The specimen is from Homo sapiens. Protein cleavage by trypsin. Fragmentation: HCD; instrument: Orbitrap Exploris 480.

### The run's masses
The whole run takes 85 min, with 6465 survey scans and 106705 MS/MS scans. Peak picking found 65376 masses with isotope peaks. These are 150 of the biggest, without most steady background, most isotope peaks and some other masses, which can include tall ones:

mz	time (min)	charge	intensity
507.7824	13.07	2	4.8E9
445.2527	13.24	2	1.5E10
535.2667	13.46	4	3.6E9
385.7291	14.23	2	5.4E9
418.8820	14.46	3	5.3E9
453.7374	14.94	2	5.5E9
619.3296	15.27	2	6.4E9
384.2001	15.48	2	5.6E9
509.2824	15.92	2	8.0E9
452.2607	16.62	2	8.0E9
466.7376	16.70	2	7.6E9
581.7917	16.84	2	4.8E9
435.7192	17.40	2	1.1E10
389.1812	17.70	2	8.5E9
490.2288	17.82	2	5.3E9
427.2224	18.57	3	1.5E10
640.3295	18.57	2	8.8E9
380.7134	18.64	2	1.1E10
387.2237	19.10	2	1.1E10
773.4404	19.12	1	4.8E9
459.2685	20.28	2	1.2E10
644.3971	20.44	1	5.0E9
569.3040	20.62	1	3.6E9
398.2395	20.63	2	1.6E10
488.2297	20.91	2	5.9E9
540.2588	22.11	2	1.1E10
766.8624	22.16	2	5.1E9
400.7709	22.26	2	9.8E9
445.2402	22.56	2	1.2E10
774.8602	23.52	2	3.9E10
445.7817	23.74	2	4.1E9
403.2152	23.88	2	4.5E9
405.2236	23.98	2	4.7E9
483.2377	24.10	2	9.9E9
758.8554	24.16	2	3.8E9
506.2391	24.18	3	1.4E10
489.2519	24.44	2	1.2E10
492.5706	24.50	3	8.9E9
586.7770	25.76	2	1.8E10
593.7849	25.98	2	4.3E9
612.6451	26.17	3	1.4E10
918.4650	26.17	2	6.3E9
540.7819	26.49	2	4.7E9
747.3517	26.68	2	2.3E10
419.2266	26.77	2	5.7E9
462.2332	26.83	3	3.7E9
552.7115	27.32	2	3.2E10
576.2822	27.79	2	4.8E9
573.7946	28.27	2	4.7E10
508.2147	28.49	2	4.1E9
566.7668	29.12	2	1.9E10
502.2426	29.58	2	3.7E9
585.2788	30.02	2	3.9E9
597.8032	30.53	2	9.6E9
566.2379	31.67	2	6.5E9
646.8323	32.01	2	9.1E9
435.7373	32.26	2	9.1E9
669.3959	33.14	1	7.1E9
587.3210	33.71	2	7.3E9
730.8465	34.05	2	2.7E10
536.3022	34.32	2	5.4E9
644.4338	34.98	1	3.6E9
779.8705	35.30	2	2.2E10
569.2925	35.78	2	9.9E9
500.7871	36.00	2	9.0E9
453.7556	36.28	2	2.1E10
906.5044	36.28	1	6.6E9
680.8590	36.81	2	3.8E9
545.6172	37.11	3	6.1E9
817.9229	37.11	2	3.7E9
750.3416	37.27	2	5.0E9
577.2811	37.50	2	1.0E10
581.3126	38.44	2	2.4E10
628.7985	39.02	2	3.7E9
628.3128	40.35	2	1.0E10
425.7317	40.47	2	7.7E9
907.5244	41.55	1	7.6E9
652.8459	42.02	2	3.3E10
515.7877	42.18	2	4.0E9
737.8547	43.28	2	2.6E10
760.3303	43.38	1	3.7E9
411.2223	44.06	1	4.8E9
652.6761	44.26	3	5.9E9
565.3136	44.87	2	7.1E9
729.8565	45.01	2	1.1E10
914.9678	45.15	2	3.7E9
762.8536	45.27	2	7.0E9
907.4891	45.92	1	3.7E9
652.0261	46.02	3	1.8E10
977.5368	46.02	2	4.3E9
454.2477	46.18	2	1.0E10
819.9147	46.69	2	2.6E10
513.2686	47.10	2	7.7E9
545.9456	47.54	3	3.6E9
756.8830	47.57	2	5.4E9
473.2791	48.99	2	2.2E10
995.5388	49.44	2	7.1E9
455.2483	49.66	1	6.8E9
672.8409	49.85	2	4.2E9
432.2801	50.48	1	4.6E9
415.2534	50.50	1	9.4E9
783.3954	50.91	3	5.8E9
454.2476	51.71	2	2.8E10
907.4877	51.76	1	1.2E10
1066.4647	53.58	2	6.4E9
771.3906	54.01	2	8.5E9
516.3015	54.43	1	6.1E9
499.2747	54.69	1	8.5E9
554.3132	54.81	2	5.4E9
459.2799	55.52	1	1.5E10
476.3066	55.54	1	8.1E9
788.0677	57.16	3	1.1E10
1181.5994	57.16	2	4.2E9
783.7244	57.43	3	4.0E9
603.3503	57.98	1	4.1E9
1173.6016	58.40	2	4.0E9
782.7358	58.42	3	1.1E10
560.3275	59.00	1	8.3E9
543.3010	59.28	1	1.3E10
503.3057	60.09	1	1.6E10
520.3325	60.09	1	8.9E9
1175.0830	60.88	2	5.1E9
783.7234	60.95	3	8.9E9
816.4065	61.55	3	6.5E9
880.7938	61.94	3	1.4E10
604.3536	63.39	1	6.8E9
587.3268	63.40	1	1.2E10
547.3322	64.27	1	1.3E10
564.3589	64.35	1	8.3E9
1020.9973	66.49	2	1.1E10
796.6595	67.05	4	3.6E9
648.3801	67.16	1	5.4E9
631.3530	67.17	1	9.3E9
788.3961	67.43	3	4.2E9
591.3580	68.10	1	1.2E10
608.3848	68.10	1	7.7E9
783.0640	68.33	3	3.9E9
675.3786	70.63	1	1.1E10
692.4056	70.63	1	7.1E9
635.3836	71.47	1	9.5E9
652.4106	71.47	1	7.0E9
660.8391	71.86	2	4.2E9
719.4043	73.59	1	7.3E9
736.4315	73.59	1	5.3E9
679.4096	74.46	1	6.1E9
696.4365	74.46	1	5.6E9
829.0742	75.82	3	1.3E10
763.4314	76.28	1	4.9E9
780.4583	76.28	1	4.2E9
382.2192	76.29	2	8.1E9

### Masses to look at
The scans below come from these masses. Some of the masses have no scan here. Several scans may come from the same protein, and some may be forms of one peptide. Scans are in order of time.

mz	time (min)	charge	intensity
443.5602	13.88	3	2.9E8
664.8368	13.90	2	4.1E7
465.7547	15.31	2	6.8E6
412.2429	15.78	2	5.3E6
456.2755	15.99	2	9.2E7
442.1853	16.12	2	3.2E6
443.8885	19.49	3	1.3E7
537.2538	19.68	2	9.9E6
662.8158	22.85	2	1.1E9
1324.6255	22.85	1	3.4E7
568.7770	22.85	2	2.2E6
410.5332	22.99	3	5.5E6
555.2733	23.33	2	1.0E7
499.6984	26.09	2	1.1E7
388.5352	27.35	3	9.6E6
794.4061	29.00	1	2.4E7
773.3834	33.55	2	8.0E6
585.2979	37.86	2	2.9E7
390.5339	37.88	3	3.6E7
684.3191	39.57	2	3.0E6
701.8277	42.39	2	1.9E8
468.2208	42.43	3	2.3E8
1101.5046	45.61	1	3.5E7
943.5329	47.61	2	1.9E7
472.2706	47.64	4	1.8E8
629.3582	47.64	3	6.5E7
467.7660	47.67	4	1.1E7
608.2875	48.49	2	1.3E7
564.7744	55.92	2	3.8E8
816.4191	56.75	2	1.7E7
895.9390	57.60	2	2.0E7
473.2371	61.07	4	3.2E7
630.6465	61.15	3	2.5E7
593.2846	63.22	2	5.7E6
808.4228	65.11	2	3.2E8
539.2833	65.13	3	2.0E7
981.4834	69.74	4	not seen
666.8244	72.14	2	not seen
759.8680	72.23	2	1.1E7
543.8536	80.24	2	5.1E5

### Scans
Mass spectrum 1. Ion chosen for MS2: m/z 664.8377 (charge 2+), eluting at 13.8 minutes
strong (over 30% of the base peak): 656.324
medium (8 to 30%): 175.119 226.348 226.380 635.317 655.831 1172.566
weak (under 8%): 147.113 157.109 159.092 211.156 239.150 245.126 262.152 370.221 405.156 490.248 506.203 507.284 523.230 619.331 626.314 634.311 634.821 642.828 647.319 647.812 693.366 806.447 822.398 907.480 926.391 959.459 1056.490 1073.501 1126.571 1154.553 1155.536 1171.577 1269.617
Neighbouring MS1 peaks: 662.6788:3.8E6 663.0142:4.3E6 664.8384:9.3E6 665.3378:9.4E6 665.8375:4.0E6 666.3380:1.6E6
Putative peptide: RVNHWLTC[Carbamidomethyl]SR
P(correct): 0.99
From: Unconventional myosin-VI (MYO6, Q9UM54)
Peak assignments: 157.109 is y1-H2O; 159.092 is imm. W; 175.119 is y1; 239.150 is b2-NH3; 245.126 is y2-NH3; 262.152 is y2; 370.221 is b3; 405.156 is y3-NH3; 490.248 is b4-NH3; 506.203 is y4-NH3; 507.284 is b4; 523.230 is y4; 655.831 is precursor-H2O++; 656.324 is precursor-NH3++; 693.366 is b5; 806.447 is b6; 822.398 is y6; 907.480 is b7; 959.459 is y7; 1073.501 is y8; 1154.553 is b9; 1155.536 is y9-NH3; 1172.566 is y9

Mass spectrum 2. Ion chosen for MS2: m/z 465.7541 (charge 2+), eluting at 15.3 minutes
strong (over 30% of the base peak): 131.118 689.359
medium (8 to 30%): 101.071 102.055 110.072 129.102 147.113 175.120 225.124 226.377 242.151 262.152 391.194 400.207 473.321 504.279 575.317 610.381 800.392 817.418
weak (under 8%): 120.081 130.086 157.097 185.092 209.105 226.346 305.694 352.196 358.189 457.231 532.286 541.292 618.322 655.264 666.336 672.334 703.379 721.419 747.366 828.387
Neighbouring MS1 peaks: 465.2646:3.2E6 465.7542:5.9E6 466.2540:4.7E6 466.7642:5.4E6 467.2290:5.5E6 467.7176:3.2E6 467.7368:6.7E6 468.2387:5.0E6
Putative peptide: LQNAIESR
P(correct): 0.99
From: Unconventional myosin-VI (MYO6, Q9UM54)
Peak assignments: 101.071 is imm. Q; 102.055 is imm. E; 175.120 is y1; 225.124 is b2-NH3; 242.151 is b2; 262.152 is y2; 391.194 is y3; 400.207 is y7-H2O++; 504.279 is y4; 575.317 is y5; 672.334 is y6-NH3; 689.359 is y6; 800.392 is y7-NH3; 817.418 is y7

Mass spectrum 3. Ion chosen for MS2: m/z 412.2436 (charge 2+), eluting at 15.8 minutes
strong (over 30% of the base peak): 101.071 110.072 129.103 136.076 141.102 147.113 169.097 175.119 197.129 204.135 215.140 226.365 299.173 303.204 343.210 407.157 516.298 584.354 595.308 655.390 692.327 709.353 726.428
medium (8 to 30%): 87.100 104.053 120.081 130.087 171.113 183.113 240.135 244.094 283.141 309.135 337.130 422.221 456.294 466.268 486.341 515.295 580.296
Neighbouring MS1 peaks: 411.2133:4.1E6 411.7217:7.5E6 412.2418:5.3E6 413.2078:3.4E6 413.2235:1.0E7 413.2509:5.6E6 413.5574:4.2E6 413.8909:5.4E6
Putative peptide: PAAQIPAR
P(correct): 0.99
From: Unconventional myosin-VI (MYO6, Q9UM54)
Peak assignments: 101.071 is imm. Q; 141.102 is a2; 169.097 is b2; 175.119 is y1; 240.135 is b3; 343.210 is y3; 456.294 is y4; 584.354 is y5; 655.390 is y6; 726.428 is y7

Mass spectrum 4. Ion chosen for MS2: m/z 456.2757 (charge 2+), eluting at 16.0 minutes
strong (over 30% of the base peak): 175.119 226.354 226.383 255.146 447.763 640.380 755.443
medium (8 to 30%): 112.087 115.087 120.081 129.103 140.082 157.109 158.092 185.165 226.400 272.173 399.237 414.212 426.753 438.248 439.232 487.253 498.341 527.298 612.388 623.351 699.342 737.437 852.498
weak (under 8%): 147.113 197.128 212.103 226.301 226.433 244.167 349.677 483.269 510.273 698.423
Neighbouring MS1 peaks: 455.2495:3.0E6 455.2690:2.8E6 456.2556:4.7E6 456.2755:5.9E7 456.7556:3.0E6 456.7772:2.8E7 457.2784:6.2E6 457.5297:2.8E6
Putative peptide: RGAEILPR
P(correct): 0.99
From: Unconventional myosin-VI (MYO6, Q9UM54)
Peak assignments: 112.087 is imm. R-NH3; 157.109 is y1-H2O; 158.092 is y1-NH3; 175.119 is y1; 255.146 is y2-NH3; 272.173 is y2; 414.212 is b4; 447.763 is precursor-NH3++; 498.341 is y4; 510.273 is b5-NH3; 527.298 is b5; 612.388 is a6; 623.351 is b6-NH3; 640.380 is b6; 698.423 is y6; 737.437 is b7; 755.443 is y7

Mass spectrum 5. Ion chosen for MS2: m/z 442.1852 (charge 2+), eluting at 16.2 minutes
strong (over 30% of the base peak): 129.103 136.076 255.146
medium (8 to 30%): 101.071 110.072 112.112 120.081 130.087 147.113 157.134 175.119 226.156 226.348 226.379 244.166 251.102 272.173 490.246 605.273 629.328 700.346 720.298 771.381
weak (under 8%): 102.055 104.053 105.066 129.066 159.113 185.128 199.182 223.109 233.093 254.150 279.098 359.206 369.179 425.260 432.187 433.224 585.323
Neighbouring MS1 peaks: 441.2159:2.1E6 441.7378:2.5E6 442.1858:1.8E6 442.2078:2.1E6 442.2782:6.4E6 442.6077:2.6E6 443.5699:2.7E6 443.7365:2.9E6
Putative peptide: YDDMSPR
P(correct): 0.99
From: Heterogeneous nuclear ribonucleoprotein K (HNRNPK, P61978)
Peak assignments: 104.053 is imm. M; 136.076 is imm. Y; 175.119 is y1; 251.102 is a2; 255.146 is y2-NH3; 272.173 is y2; 279.098 is b2; 359.206 is y3; 490.246 is y4; 605.273 is y5; 720.298 is y6

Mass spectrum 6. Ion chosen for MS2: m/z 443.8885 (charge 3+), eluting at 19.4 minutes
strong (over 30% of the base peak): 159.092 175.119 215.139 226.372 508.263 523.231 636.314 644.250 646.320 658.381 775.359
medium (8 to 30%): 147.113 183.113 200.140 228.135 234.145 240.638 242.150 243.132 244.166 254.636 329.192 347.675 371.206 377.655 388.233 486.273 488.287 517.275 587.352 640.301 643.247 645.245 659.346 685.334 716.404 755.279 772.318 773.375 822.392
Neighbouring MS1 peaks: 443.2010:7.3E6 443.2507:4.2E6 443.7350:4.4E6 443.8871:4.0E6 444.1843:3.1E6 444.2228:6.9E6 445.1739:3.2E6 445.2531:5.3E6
Against scan 1, the neutral mass is about 0.98 Da heavier. Shared peaks include that scan's y1, y4 and y6. Shifted by that mass: scan 1's b3 to 371.206, b4 to 508.263.
Putative peptide: RVN[Deamidated]HWLTC[Carbamidomethyl]SR
P(correct): 0.90
From: Unconventional myosin-VI (MYO6, Q9UM54)
Peak assignments: 159.092 is imm. W; 175.119 is y1; 254.636 is b4++; 347.675 is b5++; 371.206 is b3; 508.263 is b4; 523.231 is y4; 636.314 is y5; 822.392 is y6

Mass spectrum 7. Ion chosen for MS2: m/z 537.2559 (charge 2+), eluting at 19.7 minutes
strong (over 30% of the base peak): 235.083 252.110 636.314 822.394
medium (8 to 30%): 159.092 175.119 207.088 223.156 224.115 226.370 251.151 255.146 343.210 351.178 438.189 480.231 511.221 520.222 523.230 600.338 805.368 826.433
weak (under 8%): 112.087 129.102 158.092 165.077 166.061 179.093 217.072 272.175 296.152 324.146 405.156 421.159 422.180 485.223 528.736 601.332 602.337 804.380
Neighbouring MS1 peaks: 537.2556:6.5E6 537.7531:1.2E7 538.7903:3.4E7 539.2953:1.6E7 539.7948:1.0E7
Relative to scan 1, this peptide measures about 255.16 Da lighter. Shared peaks include that scan's y1, y4 and y6.
Putative peptide: NHWLTC[Carbamidomethyl]SR
P(correct): 0.90
From: Unconventional myosin-VI (MYO6, Q9UM54)
Peak assignments: 112.087 is imm. R-NH3; 158.092 is y1-NH3; 159.092 is imm. W; 175.119 is y1; 224.115 is a2; 235.083 is b2-NH3; 252.110 is b2; 296.152 is internal HW-CO; 324.146 is internal HW; 405.156 is y3-NH3; 421.159 is b3-NH3; 422.180 is y3; 438.189 is b3; 480.231 is y7++; 523.230 is y4; 528.736 is precursor-NH3++; 636.314 is y5; 804.380 is y6-H2O; 805.368 is y6-NH3; 822.394 is y6

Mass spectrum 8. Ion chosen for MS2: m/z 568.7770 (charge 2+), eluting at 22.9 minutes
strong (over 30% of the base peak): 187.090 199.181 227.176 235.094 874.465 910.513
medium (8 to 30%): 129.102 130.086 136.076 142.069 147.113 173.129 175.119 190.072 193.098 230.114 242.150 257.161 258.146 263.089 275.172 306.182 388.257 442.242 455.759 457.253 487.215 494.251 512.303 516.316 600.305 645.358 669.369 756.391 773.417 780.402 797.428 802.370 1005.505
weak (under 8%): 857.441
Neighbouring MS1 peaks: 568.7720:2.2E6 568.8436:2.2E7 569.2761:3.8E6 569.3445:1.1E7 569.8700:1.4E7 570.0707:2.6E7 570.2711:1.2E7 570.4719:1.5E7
Putative peptide: MMTQEQIQK
P(correct): 0.99
From: Unconventional myosin-VI (MYO6, Q9UM54)
Peak assignments: 129.102 is y1-H2O; 130.086 is y1-NH3; 147.113 is y1; 230.114 is internal TQ; 235.094 is a2; 242.150 is internal QI; 257.161 is y2-H2O; 258.146 is y2-NH3; 263.089 is b2; 275.172 is y2; 388.257 is y3; 487.215 is internal TQEQ; 494.251 is y8-H2O++; 516.316 is y4; 645.358 is y5; 756.391 is y6-NH3; 773.417 is y6; 857.441 is y7-NH3; 874.465 is y7; 1005.505 is y8

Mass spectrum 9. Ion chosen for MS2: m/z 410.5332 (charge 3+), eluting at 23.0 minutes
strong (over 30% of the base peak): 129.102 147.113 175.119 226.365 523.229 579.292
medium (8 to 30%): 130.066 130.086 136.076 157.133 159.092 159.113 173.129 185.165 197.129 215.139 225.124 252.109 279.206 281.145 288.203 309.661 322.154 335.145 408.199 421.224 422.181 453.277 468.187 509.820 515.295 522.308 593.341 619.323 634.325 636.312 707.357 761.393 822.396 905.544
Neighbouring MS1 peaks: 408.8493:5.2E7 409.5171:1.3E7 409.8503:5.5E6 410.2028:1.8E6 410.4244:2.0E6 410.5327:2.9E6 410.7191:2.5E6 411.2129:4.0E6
Compared with scan 1, the neutral mass is about 99.08 Da lighter. Recurring here: scan 1's y1, y4 and y6. Shifted by that mass: that scan's b4 to 408.199 (b3 here), b6 to 707.357 (b5 here).
Putative peptide: [Carbamidomethyl]-VNHWLTC[Carbamidomethyl]SR
P(correct): 0.55
Competing matches: VNH[Carbamidomethyl]WLTC[Carbamidomethyl]SR (0.15)
From: Unconventional myosin-VI (MYO6, Q9UM54), if the peptide is right
Peak assignments under the best match: 129.102 is a1; 159.092 is imm. W; 175.119 is y1; 408.199 is b3; 422.181 is y3; 523.229 is y4; 636.312 is y5; 707.357 is b5; 822.396 is y6

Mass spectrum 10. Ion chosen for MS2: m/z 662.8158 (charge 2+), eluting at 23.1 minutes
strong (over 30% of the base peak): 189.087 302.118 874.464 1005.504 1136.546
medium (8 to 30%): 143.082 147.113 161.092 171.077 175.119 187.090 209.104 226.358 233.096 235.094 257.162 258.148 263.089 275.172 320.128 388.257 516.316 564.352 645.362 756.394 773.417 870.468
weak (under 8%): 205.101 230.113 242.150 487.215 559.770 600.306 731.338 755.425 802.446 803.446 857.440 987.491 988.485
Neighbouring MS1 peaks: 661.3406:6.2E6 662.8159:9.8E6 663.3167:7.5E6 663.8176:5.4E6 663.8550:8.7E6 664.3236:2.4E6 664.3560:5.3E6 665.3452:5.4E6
Relative to scan 8, the neutral mass is about 188.08 Da heavier. Shared peaks include that scan's y1, y2, y3, y4, y5, y6, y7 and y8.
Putative peptide: STMMTQEQIQK
P(correct): 0.99
From: Unconventional myosin-VI (MYO6, Q9UM54)
Peak assignments: 147.113 is y1; 161.092 is a2; 171.077 is b2-H2O; 189.087 is b2; 205.101 is internal TM-CO; 230.113 is internal TQ; 233.096 is internal TM; 235.094 is internal MM-CO; 242.150 is internal QI; 257.162 is y2-H2O; 258.148 is y2-NH3; 263.089 is internal MM; 275.172 is y2; 302.118 is b3-H2O; 320.128 is b3; 388.257 is y3; 487.215 is internal TQEQ; 516.316 is y4; 559.770 is y9-H2O++; 645.362 is y5; 756.394 is y6-NH3; 773.417 is y6; 857.440 is y7-NH3; 874.464 is y7; 987.491 is y8-H2O; 988.485 is y8-NH3; 1005.504 is y8; 1136.546 is y9

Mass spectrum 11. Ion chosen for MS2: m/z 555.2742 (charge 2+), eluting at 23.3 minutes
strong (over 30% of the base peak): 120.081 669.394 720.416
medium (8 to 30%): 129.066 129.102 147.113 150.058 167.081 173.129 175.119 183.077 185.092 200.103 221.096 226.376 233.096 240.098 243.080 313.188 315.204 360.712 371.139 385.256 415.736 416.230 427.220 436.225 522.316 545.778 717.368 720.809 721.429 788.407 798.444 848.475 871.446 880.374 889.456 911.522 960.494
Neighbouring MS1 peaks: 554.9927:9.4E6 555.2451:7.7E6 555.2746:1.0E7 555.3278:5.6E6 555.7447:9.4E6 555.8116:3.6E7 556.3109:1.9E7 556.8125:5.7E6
Putative peptide: QARPTYATAM
P(correct): 0.99
From: Unconventional myosin-VI (MYO6, Q9UM54)
Peak assignments: 150.058 is y1; 183.077 is b2-NH3; 200.103 is b2; 221.096 is y2; 717.368 is b6; 788.407 is b7; 871.446 is b8-H2O; 889.456 is b8; 960.494 is b9

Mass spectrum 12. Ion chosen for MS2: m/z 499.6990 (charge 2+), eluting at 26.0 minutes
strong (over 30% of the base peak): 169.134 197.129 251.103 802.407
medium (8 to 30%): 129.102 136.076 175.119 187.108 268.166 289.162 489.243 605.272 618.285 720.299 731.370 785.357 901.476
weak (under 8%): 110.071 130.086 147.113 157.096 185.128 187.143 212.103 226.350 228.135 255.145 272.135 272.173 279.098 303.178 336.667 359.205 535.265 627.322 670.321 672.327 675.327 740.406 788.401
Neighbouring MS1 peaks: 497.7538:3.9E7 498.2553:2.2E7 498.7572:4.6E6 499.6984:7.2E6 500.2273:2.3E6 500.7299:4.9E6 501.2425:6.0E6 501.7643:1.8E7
Relative to scan 5, the neutral mass is about 115.03 Da heavier. Recurring here: that scan's y1, y2, y3, y5 and y6.
Putative peptide: DYDDMSPR
P(correct): 0.99
From: Heterogeneous nuclear ribonucleoprotein K (HNRNPK, P61978)
Peak assignments: 136.076 is imm. Y; 175.119 is y1; 251.103 is a2; 255.145 is y2-NH3; 272.173 is y2; 279.098 is b2; 359.205 is y3; 605.272 is y5; 720.299 is y6

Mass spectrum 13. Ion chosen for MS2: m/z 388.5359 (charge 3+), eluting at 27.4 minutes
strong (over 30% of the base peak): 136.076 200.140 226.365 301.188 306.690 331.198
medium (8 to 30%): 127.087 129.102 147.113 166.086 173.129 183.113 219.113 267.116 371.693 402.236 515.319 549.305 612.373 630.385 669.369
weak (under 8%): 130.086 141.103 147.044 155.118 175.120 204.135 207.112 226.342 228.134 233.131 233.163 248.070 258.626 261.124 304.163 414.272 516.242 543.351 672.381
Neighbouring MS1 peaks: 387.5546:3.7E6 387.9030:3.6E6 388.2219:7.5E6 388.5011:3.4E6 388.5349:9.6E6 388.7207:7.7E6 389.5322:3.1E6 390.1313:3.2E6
Putative peptide: YMSINTHLGK
P(correct): 0.90
From: Casein kinase I isoform gamma-1 (CSNK1G1, Q9HCP0) (or a close relative)
Peak assignments: 129.102 is y1-H2O; 130.086 is y1-NH3; 136.076 is imm. Y; 147.113 is y1; 204.135 is y2; 267.116 is a2; 669.369 is y6

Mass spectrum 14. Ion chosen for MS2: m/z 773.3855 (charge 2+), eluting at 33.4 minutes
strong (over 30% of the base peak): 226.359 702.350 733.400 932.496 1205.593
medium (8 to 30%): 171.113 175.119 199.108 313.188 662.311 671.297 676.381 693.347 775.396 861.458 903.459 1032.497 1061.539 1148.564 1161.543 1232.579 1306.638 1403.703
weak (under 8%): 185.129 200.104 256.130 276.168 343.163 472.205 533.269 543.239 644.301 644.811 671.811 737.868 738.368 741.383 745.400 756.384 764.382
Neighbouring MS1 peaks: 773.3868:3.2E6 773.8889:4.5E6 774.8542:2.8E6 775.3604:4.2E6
Putative peptide: AAPTGSEAQGPSAFVR
P(correct): 0.99
From: Inositol-trisphosphate 3-kinase B (ITPKB, P27987)
Peak assignments: 171.113 is internal PT-CO; 175.119 is y1; 199.108 is internal PT; 200.104 is internal AQ; 256.130 is internal PTG; 343.163 is internal PTGS; 472.205 is internal PTGSE; 543.239 is internal PTGSEA; 676.381 is y6; 693.347 is y14-H2O++; 702.350 is y14++; 733.400 is y7; 737.868 is y15++; 738.368 is y15++ M+1; 764.382 is precursor-H2O++; 861.458 is y8; 932.496 is y9; 1061.539 is y10; 1148.564 is y11; 1205.593 is y12; 1306.638 is y13; 1403.703 is y14

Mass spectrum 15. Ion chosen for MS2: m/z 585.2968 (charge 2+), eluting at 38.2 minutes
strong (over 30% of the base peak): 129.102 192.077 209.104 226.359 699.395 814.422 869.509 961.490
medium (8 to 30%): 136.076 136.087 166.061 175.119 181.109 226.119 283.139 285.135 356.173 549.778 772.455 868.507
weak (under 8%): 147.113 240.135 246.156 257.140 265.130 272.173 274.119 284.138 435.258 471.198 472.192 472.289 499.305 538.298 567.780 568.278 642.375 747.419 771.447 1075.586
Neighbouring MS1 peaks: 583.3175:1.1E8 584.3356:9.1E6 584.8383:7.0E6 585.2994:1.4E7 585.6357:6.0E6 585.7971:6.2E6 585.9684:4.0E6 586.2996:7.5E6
Putative peptide: AHFDGPWIAR
P(correct): 0.99
From: Unconventional myosin-VI (MYO6, Q9UM54)
Peak assignments: 175.119 is y1; 181.109 is a2; 209.104 is b2; 246.156 is y2; 257.140 is internal HF-CO; 284.138 is internal PW; 285.135 is internal HF; 356.173 is b3; 471.198 is b4; 549.778 is y9++; 642.375 is y5; 699.395 is y6; 814.422 is y7; 961.490 is y8

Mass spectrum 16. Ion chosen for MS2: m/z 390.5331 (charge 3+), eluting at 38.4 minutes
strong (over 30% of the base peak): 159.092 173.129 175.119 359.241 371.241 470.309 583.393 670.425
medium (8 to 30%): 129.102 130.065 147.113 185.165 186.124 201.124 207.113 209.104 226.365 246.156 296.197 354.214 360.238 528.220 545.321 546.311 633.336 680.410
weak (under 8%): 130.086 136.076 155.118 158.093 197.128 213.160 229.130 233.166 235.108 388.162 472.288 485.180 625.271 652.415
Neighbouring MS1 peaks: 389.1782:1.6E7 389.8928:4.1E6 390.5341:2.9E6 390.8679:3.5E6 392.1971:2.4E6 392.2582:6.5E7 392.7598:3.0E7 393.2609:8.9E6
The same neutral mass as scan 15, at another charge and at about the same time. Recurring here: that scan's b2, y1 and y2.
Putative peptide: AHFDGPWIAR
P(correct): 0.99
From: Unconventional myosin-VI (MYO6, Q9UM54)
Peak assignments: 158.093 is y1-NH3; 159.092 is imm. W; 175.119 is y1; 209.104 is b2; 229.130 is y2-NH3; 246.156 is y2; 359.241 is y3; 528.220 is b5; 545.321 is y4; 625.271 is b6

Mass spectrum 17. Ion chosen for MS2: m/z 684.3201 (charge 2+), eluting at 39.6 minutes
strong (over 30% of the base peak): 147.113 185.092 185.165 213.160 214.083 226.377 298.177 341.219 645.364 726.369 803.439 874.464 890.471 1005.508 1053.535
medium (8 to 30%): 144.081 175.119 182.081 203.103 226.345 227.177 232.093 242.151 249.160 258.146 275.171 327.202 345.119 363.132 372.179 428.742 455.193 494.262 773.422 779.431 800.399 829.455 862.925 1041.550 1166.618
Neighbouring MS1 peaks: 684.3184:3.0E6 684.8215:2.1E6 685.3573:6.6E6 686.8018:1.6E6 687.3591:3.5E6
Compared with scan 10, the neutral mass is about 43.01 Da heavier. Shared peaks include scan 10's y1, y2, y5, y6, y7 and y8. Shifted by that mass: scan 10's b2 to 232.093, b3 to 363.132.
Putative peptide: [Carbamyl]-STMMTQEQIQK
P(correct): 0.85
From: Unconventional myosin-VI (MYO6, Q9UM54)
Peak assignments: 147.113 is y1; 214.083 is b2-H2O; 232.093 is b2; 258.146 is y2-NH3; 275.171 is y2; 345.119 is b3-H2O; 363.132 is b3; 645.364 is y5; 773.422 is y6; 874.464 is y7; 1005.508 is y8

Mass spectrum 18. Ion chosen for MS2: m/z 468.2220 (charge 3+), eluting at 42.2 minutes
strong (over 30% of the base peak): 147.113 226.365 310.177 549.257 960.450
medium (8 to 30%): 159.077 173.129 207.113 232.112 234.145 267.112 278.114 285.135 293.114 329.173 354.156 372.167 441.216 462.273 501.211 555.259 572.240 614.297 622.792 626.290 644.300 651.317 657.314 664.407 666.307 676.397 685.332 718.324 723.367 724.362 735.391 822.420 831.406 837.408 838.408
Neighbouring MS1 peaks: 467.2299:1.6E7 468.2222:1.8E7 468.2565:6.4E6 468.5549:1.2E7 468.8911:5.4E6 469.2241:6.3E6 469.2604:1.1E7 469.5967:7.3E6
Putative peptide: ASFHELYNMYK
P(correct): 0.99
From: Unconventional myosin-VI (MYO6, Q9UM54)
Peak assignments: 147.113 is y1; 159.077 is b2; 310.177 is y2; 354.156 is internal SFH-H2O; 372.167 is internal SFH; 441.216 is y3; 501.211 is internal SFHE; 549.257 is y8++; 555.259 is y4; 622.792 is y9++; 666.307 is y10++; 685.332 is b6; 718.324 is y5; 831.406 is y6; 960.450 is y7

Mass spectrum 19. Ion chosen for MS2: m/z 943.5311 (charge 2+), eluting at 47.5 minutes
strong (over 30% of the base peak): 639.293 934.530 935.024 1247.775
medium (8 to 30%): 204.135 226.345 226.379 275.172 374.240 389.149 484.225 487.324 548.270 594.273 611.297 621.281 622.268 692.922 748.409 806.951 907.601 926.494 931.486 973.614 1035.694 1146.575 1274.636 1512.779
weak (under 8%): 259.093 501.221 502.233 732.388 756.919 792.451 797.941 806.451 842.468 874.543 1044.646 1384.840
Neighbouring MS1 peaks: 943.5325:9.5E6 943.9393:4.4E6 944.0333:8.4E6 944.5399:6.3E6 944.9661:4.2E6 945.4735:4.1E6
Putative peptide: QMELHPDKPPILLVAGK
P(correct): 0.99
From: Unconventional myosin-VI (MYO6, Q9UM54)
Peak assignments: 204.135 is y2; 275.172 is y3; 374.240 is y4; 389.149 is b3; 484.225 is b4-H2O; 487.324 is y5; 502.233 is b4; 611.297 is a5; 621.281 is b5-H2O; 622.268 is b5-NH3; 639.293 is b5; 692.922 is y13++; 748.409 is b13-NH3++; 756.919 is b13++; 797.941 is b14-NH3++; 806.451 is b14++; 806.951 is b14++ M+1; 907.601 is y9; 934.530 is precursor-H2O++; 935.024 is precursor-NH3++; 1035.694 is y10; 1247.775 is y12; 1384.840 is y13

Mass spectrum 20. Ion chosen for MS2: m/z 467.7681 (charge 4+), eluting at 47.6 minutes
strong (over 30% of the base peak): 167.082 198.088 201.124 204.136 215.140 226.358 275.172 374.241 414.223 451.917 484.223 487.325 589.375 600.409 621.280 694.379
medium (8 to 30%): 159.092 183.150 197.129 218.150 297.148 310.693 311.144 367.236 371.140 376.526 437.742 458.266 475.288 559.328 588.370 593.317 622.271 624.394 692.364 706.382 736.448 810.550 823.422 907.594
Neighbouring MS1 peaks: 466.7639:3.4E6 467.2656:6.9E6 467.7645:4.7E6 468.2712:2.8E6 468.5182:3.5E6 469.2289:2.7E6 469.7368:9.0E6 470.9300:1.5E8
Relative to scan 19, the neutral mass is about 18.00 Da lighter. The peaks in common include that scan's y2, y3, y4, y5 and y9. Moved by the same mass: scan 19's b3 to 371.140, b4 to 484.223, b5 to 621.280.
Putative peptide: QME[Dehydrated]LHPDKPPILLVAGK
P(correct): 0.70
Competing matches: QMELHPD[Dehydrated]KPPILLVAGK (0.10)
From: Unconventional myosin-VI (MYO6, Q9UM54)
Peak assignments under the best match: 204.136 is y2; 275.172 is y3; 311.144 is b5++; 371.140 is b3; 374.241 is y4; 484.223 is b4; 487.325 is y5; 600.409 is y6; 621.280 is b5; 624.394 is y12++; 810.550 is y8; 907.594 is y9

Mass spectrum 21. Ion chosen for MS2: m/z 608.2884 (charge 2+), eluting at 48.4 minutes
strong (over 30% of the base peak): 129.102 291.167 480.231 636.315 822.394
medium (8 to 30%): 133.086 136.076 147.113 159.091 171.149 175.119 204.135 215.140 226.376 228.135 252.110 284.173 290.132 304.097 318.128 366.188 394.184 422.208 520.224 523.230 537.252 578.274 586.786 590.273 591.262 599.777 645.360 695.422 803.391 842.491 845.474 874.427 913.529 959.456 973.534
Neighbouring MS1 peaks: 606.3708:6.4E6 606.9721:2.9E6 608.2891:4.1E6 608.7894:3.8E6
Compared with scan 1, the neutral mass is about 113.10 Da lighter. The peaks in common include scan 1's y1, y4, y6 and y7. Moved by the same mass: that scan's b4 to 394.184 (b3 here).
Putative peptide: [Carbamyl]-VNHWLTC[Carbamidomethyl]SR
P(correct): 0.90
From: Unconventional myosin-VI (MYO6, Q9UM54)
Peak assignments: 159.091 is imm. W; 175.119 is y1; 366.188 is a3; 394.184 is b3; 480.231 is y7++; 523.230 is y4; 537.252 is y8++; 599.777 is precursor-NH3++; 636.315 is y5; 822.394 is y6; 959.456 is y7

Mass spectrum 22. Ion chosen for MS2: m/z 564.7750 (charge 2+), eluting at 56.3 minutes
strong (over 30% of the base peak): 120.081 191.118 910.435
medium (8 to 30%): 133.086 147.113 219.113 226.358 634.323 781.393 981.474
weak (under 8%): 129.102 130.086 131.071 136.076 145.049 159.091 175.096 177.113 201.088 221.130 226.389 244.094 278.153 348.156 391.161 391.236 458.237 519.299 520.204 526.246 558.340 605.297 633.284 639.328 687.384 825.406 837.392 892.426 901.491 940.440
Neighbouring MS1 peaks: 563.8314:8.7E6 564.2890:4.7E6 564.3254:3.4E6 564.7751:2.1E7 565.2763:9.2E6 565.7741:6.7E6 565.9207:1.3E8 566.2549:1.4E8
Putative peptide: FAEFDQIMK
P(correct): 0.99
From: Unconventional myosin-VI (MYO6, Q9UM54)
Peak assignments: 120.081 is imm. F; 129.102 is y1-H2O; 130.086 is y1-NH3; 147.113 is y1; 191.118 is a2; 201.088 is internal AE; 219.113 is b2; 244.094 is internal DQ; 278.153 is y2; 348.156 is b3; 391.161 is internal FDQ; 391.236 is y3; 519.299 is y4; 520.204 is internal EFDQ; 634.323 is y5; 781.393 is y6; 892.426 is y7-H2O; 910.435 is y7; 981.474 is y8

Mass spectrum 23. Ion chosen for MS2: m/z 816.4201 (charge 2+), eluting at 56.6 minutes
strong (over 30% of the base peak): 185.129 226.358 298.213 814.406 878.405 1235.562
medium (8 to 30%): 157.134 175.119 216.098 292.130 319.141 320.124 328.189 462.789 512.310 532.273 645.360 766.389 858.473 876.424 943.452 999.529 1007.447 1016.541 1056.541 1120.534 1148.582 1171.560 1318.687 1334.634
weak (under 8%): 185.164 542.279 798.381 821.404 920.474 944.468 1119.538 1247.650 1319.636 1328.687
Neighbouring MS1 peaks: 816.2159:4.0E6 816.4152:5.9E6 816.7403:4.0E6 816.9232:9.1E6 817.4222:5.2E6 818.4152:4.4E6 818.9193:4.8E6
Putative peptide: AILVDLEPGTM[Oxidation]DSVR
P(correct): 0.95
From: Tubulin beta chain (TUBB, P07437) (or a close relative)
Peak assignments: 157.134 is a2; 175.119 is y1; 185.129 is b2; 298.213 is b3; 328.189 is internal LVD; 512.310 is b5; 814.406 is y8-CH4SO; 878.405 is y8; 943.452 is y9-CH4SO; 1007.447 is y9; 1056.541 is y10-CH4SO; 1120.534 is y10; 1171.560 is y11-CH4SO; 1235.562 is y11; 1334.634 is y12

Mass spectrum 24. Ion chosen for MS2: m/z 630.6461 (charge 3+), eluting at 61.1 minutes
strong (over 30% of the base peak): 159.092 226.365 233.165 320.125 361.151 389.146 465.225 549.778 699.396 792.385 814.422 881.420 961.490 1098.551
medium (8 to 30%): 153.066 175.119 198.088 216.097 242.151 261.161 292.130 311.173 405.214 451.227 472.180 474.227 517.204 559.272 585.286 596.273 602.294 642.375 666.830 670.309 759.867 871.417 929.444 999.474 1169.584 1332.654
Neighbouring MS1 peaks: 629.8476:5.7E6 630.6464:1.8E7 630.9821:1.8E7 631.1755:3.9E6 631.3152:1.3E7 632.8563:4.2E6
Relative to scan 15, this peptide measures about 720.34 Da heavier. Shared peaks include that scan's y1, y5, y6, y7, y8 and y9++. Shifted by that mass: scan 15's b2 to 929.444 (b7 here).
Putative peptide: KGWWYAHFDGPWIAR
P(correct): 0.99
From: Unconventional myosin-VI (MYO6, Q9UM54)
Peak assignments: 159.092 is imm. W; 175.119 is y1; 320.125 is internal FDG; 465.225 is b7++; 549.778 is y9++; 596.273 is b9++; 642.375 is y5; 666.830 is y11++; 699.396 is y6; 759.867 is y12++; 792.385 is b6; 814.422 is y7; 881.420 is y14++; 929.444 is b7; 961.490 is y8; 1098.551 is y9; 1169.584 is y10; 1332.654 is y11

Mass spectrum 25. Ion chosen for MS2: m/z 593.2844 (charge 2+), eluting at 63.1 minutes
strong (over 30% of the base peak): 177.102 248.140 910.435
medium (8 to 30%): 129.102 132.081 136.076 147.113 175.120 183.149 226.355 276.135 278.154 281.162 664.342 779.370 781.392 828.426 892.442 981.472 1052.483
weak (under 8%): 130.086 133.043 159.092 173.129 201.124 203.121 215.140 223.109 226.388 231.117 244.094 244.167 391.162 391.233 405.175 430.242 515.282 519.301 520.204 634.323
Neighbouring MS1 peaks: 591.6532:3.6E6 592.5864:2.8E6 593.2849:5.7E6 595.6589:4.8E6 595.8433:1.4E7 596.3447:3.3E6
Relative to scan 22, this peptide measures about 57.02 Da heavier. The peaks in common include that scan's y1, y2, y4, y5, y6, y7 and y8. Moved by the same mass: that scan's b2 to 276.135, b3 to 405.175.
Putative peptide: [Carbamidomethyl]-FAEFDQIMK
P(correct): 0.85
From: Unconventional myosin-VI (MYO6, Q9UM54)
Peak assignments: 129.102 is y1-H2O; 130.086 is y1-NH3; 147.113 is y1; 177.102 is a1; 244.094 is internal DQ; 248.140 is a2; 276.135 is b2; 278.154 is y2; 391.162 is internal FDQ; 405.175 is b3; 519.301 is y4; 520.204 is internal EFDQ; 634.323 is y5; 781.392 is y6; 910.435 is y7; 981.472 is y8

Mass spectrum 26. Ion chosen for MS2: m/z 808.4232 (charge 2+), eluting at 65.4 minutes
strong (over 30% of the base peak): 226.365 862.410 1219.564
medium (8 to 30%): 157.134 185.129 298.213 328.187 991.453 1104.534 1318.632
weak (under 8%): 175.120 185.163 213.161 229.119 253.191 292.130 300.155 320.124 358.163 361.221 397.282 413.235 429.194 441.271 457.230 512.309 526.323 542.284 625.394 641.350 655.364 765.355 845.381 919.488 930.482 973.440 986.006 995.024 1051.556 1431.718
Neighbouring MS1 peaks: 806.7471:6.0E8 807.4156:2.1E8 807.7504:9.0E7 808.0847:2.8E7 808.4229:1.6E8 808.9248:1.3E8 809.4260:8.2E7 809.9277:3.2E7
Relative to scan 23, the neutral mass is about 15.99 Da lighter. The peaks in common include scan 23's b2, b3, b5 and y1. Shifted by that mass: that scan's y8 to 862.410, y9 to 991.453, y10 to 1104.534, y11 to 1219.564, y12 to 1318.632.
Putative peptide: AILVDLEPGTMDSVR
P(correct): 0.99
From: Tubulin beta chain (TUBB, P07437) (or a close relative)
Peak assignments: 157.134 is a2; 175.120 is y1; 185.129 is b2; 213.161 is internal LV; 229.119 is internal DL; 298.213 is b3; 328.187 is internal LVD; 358.163 is internal DLE; 361.221 is y3; 397.282 is b4; 441.271 is internal ILVD; 457.230 is internal VDLE; 512.309 is b5; 625.394 is b6; 765.355 is y7; 845.381 is y8-NH3; 862.410 is y8; 973.440 is y9-H2O; 991.453 is y9; 1104.534 is y10; 1219.564 is y11; 1318.632 is y12; 1431.718 is y13

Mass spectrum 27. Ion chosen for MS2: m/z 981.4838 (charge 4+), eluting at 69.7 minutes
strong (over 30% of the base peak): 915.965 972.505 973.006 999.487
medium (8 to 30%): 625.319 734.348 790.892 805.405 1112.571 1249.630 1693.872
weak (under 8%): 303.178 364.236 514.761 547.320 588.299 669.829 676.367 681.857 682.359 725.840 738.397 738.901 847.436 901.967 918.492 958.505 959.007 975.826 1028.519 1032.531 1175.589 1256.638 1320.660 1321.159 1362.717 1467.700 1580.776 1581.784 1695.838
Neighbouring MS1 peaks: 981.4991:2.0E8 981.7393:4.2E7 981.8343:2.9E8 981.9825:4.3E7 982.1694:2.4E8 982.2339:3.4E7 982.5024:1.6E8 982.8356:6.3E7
Putative peptide: QMELHPDKPPILLVAGKDDMEMC[Carbamidomethyl]ELNLEETGLTR
P(correct): 0.60
From: Unconventional myosin-VI (MYO6, Q9UM54), if the peptide is right
Peak assignments: 547.320 is y5; 676.367 is y6; 805.405 is y7; 918.492 is y8; 1032.531 is y9; 1256.638 is y11-H2O

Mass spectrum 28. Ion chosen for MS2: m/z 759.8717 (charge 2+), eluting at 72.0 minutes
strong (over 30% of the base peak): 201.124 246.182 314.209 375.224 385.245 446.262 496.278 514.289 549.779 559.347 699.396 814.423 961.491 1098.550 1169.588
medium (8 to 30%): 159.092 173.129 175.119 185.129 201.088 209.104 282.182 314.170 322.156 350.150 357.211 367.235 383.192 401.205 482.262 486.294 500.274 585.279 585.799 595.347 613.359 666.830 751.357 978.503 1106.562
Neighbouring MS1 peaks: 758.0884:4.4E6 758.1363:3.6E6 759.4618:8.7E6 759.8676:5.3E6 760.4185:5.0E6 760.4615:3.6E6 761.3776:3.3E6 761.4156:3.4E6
Against scan 15, this peptide measures about 349.15 Da heavier. Recurring here: that scan's y1, y6, y7, y8 and y9++.
Putative peptide: WYAHFDGPWIAR
P(correct): 0.99
From: Unconventional myosin-VI (MYO6, Q9UM54)
Peak assignments: 159.092 is imm. W; 175.119 is y1; 322.156 is a2; 350.150 is b2; 549.779 is y9++; 666.830 is y11++; 699.396 is y6; 751.357 is precursor-NH3++; 814.423 is y7; 961.491 is y8; 1098.550 is y9; 1169.588 is y10

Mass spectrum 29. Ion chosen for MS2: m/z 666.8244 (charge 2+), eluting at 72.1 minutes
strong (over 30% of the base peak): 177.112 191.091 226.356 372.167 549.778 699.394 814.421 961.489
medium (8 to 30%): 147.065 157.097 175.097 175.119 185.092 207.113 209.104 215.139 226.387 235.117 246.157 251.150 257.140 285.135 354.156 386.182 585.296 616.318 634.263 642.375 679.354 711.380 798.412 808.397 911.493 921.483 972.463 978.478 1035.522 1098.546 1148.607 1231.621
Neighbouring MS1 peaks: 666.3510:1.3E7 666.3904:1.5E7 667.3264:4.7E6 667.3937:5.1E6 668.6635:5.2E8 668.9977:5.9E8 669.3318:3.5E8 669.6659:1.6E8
Against scan 15, the neutral mass is about 163.06 Da heavier. The peaks in common include scan 15's y1, y2, y5, y6, y7, y8 and y9++. Moved by the same mass: scan 15's b2 to 372.167 (b3 here), b4 to 634.263 (b5 here).
Putative peptide: YAHFDGPWIAR
P(correct): 0.99
From: Unconventional myosin-VI (MYO6, Q9UM54)
Peak assignments: 175.119 is y1; 207.113 is a2; 209.104 is internal AH; 246.157 is y2; 257.140 is internal HF-CO; 285.135 is internal HF; 354.156 is b3-H2O; 372.167 is b3; 549.778 is y9++; 585.296 is y10++; 634.263 is b5; 642.375 is y5; 699.394 is y6; 814.421 is y7; 961.489 is y8; 1098.546 is y9

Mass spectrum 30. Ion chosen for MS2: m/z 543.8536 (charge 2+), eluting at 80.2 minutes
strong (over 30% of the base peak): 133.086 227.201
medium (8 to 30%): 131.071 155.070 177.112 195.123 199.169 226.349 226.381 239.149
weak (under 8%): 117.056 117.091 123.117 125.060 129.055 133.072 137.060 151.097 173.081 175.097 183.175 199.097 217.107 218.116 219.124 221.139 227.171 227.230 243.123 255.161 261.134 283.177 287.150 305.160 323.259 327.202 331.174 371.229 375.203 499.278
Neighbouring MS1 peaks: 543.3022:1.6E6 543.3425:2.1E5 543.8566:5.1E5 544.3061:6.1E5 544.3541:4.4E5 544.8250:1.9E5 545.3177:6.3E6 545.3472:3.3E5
Putative peptide: no reliable match

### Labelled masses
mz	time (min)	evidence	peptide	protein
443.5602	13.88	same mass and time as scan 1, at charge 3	RVNHWLTC[Carbamidomethyl]SR	MYO6
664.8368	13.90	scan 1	RVNHWLTC[Carbamidomethyl]SR	MYO6
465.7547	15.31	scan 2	LQNAIESR	MYO6
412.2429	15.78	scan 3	PAAQIPAR	MYO6
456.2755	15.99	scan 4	RGAEILPR	MYO6
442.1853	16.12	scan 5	YDDMSPR	HNRNPK
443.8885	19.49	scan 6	RVN[Deamidated]HWLTC[Carbamidomethyl]SR	MYO6
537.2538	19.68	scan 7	NHWLTC[Carbamidomethyl]SR	MYO6
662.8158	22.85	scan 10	STMMTQEQIQK	MYO6
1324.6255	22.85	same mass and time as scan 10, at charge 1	STMMTQEQIQK	MYO6
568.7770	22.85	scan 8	MMTQEQIQK	MYO6
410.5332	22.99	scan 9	[Carbamidomethyl]-VNHWLTC[Carbamidomethyl]SR (uncertain)	MYO6, if the peptide is right
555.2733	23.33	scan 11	QARPTYATAM	MYO6
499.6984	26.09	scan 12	DYDDMSPR	HNRNPK
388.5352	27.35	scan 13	YMSINTHLGK	CSNK1G1 (or a close relative)
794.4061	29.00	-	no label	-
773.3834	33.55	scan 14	AAPTGSEAQGPSAFVR	ITPKB
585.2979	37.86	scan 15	AHFDGPWIAR	MYO6
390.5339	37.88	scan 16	AHFDGPWIAR	MYO6
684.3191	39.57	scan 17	[Carbamyl]-STMMTQEQIQK	MYO6
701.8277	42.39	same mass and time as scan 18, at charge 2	ASFHELYNMYK	MYO6
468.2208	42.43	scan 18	ASFHELYNMYK	MYO6
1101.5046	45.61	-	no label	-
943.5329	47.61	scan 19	QMELHPDKPPILLVAGK	MYO6
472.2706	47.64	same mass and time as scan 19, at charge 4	QMELHPDKPPILLVAGK	MYO6
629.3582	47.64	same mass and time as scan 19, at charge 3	QMELHPDKPPILLVAGK	MYO6
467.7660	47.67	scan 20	QME[Dehydrated]LHPDKPPILLVAGK (site uncertain)	MYO6
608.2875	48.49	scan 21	[Carbamyl]-VNHWLTC[Carbamidomethyl]SR	MYO6
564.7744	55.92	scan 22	FAEFDQIMK	MYO6
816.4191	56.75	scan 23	AILVDLEPGTM[Oxidation]DSVR	TUBB (or a close relative)
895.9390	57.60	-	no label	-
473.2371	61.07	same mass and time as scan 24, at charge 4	KGWWYAHFDGPWIAR	MYO6
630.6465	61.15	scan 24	KGWWYAHFDGPWIAR	MYO6
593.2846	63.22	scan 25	[Carbamidomethyl]-FAEFDQIMK	MYO6
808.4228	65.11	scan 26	AILVDLEPGTMDSVR	TUBB (or a close relative)
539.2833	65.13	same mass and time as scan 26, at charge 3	AILVDLEPGTMDSVR	TUBB (or a close relative)
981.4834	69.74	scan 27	QMELHPDKPPILLVAGKDDMEMC[Carbamidomethyl]ELNLEETGLTR (uncertain)	MYO6, if the peptide is right
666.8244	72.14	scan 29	YAHFDGPWIAR	MYO6
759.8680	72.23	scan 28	WYAHFDGPWIAR	MYO6
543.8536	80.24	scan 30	no label	-

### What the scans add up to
- Scans 1, 2, 3, 4, 6, 7, 8, 10, 11, 15, 16, 17, 18, 19, 20, 21, 22, 24, 25, 28 and 29: 16 peptides of Unconventional myosin-VI (MYO6, Q9UM54). These scans cover residues 709-719, 763-771, 783-792, 887-897, 1160-1167, 1199-1230, 1249-1256 and 1271-1288 of its 1294 residues. Scans 9 and 27 may belong here too.
- Scans 5 and 12: 2 peptides of Heterogeneous nuclear ribonucleoprotein K (HNRNPK, P61978). These scans cover residues 279-286 of its 463 residues.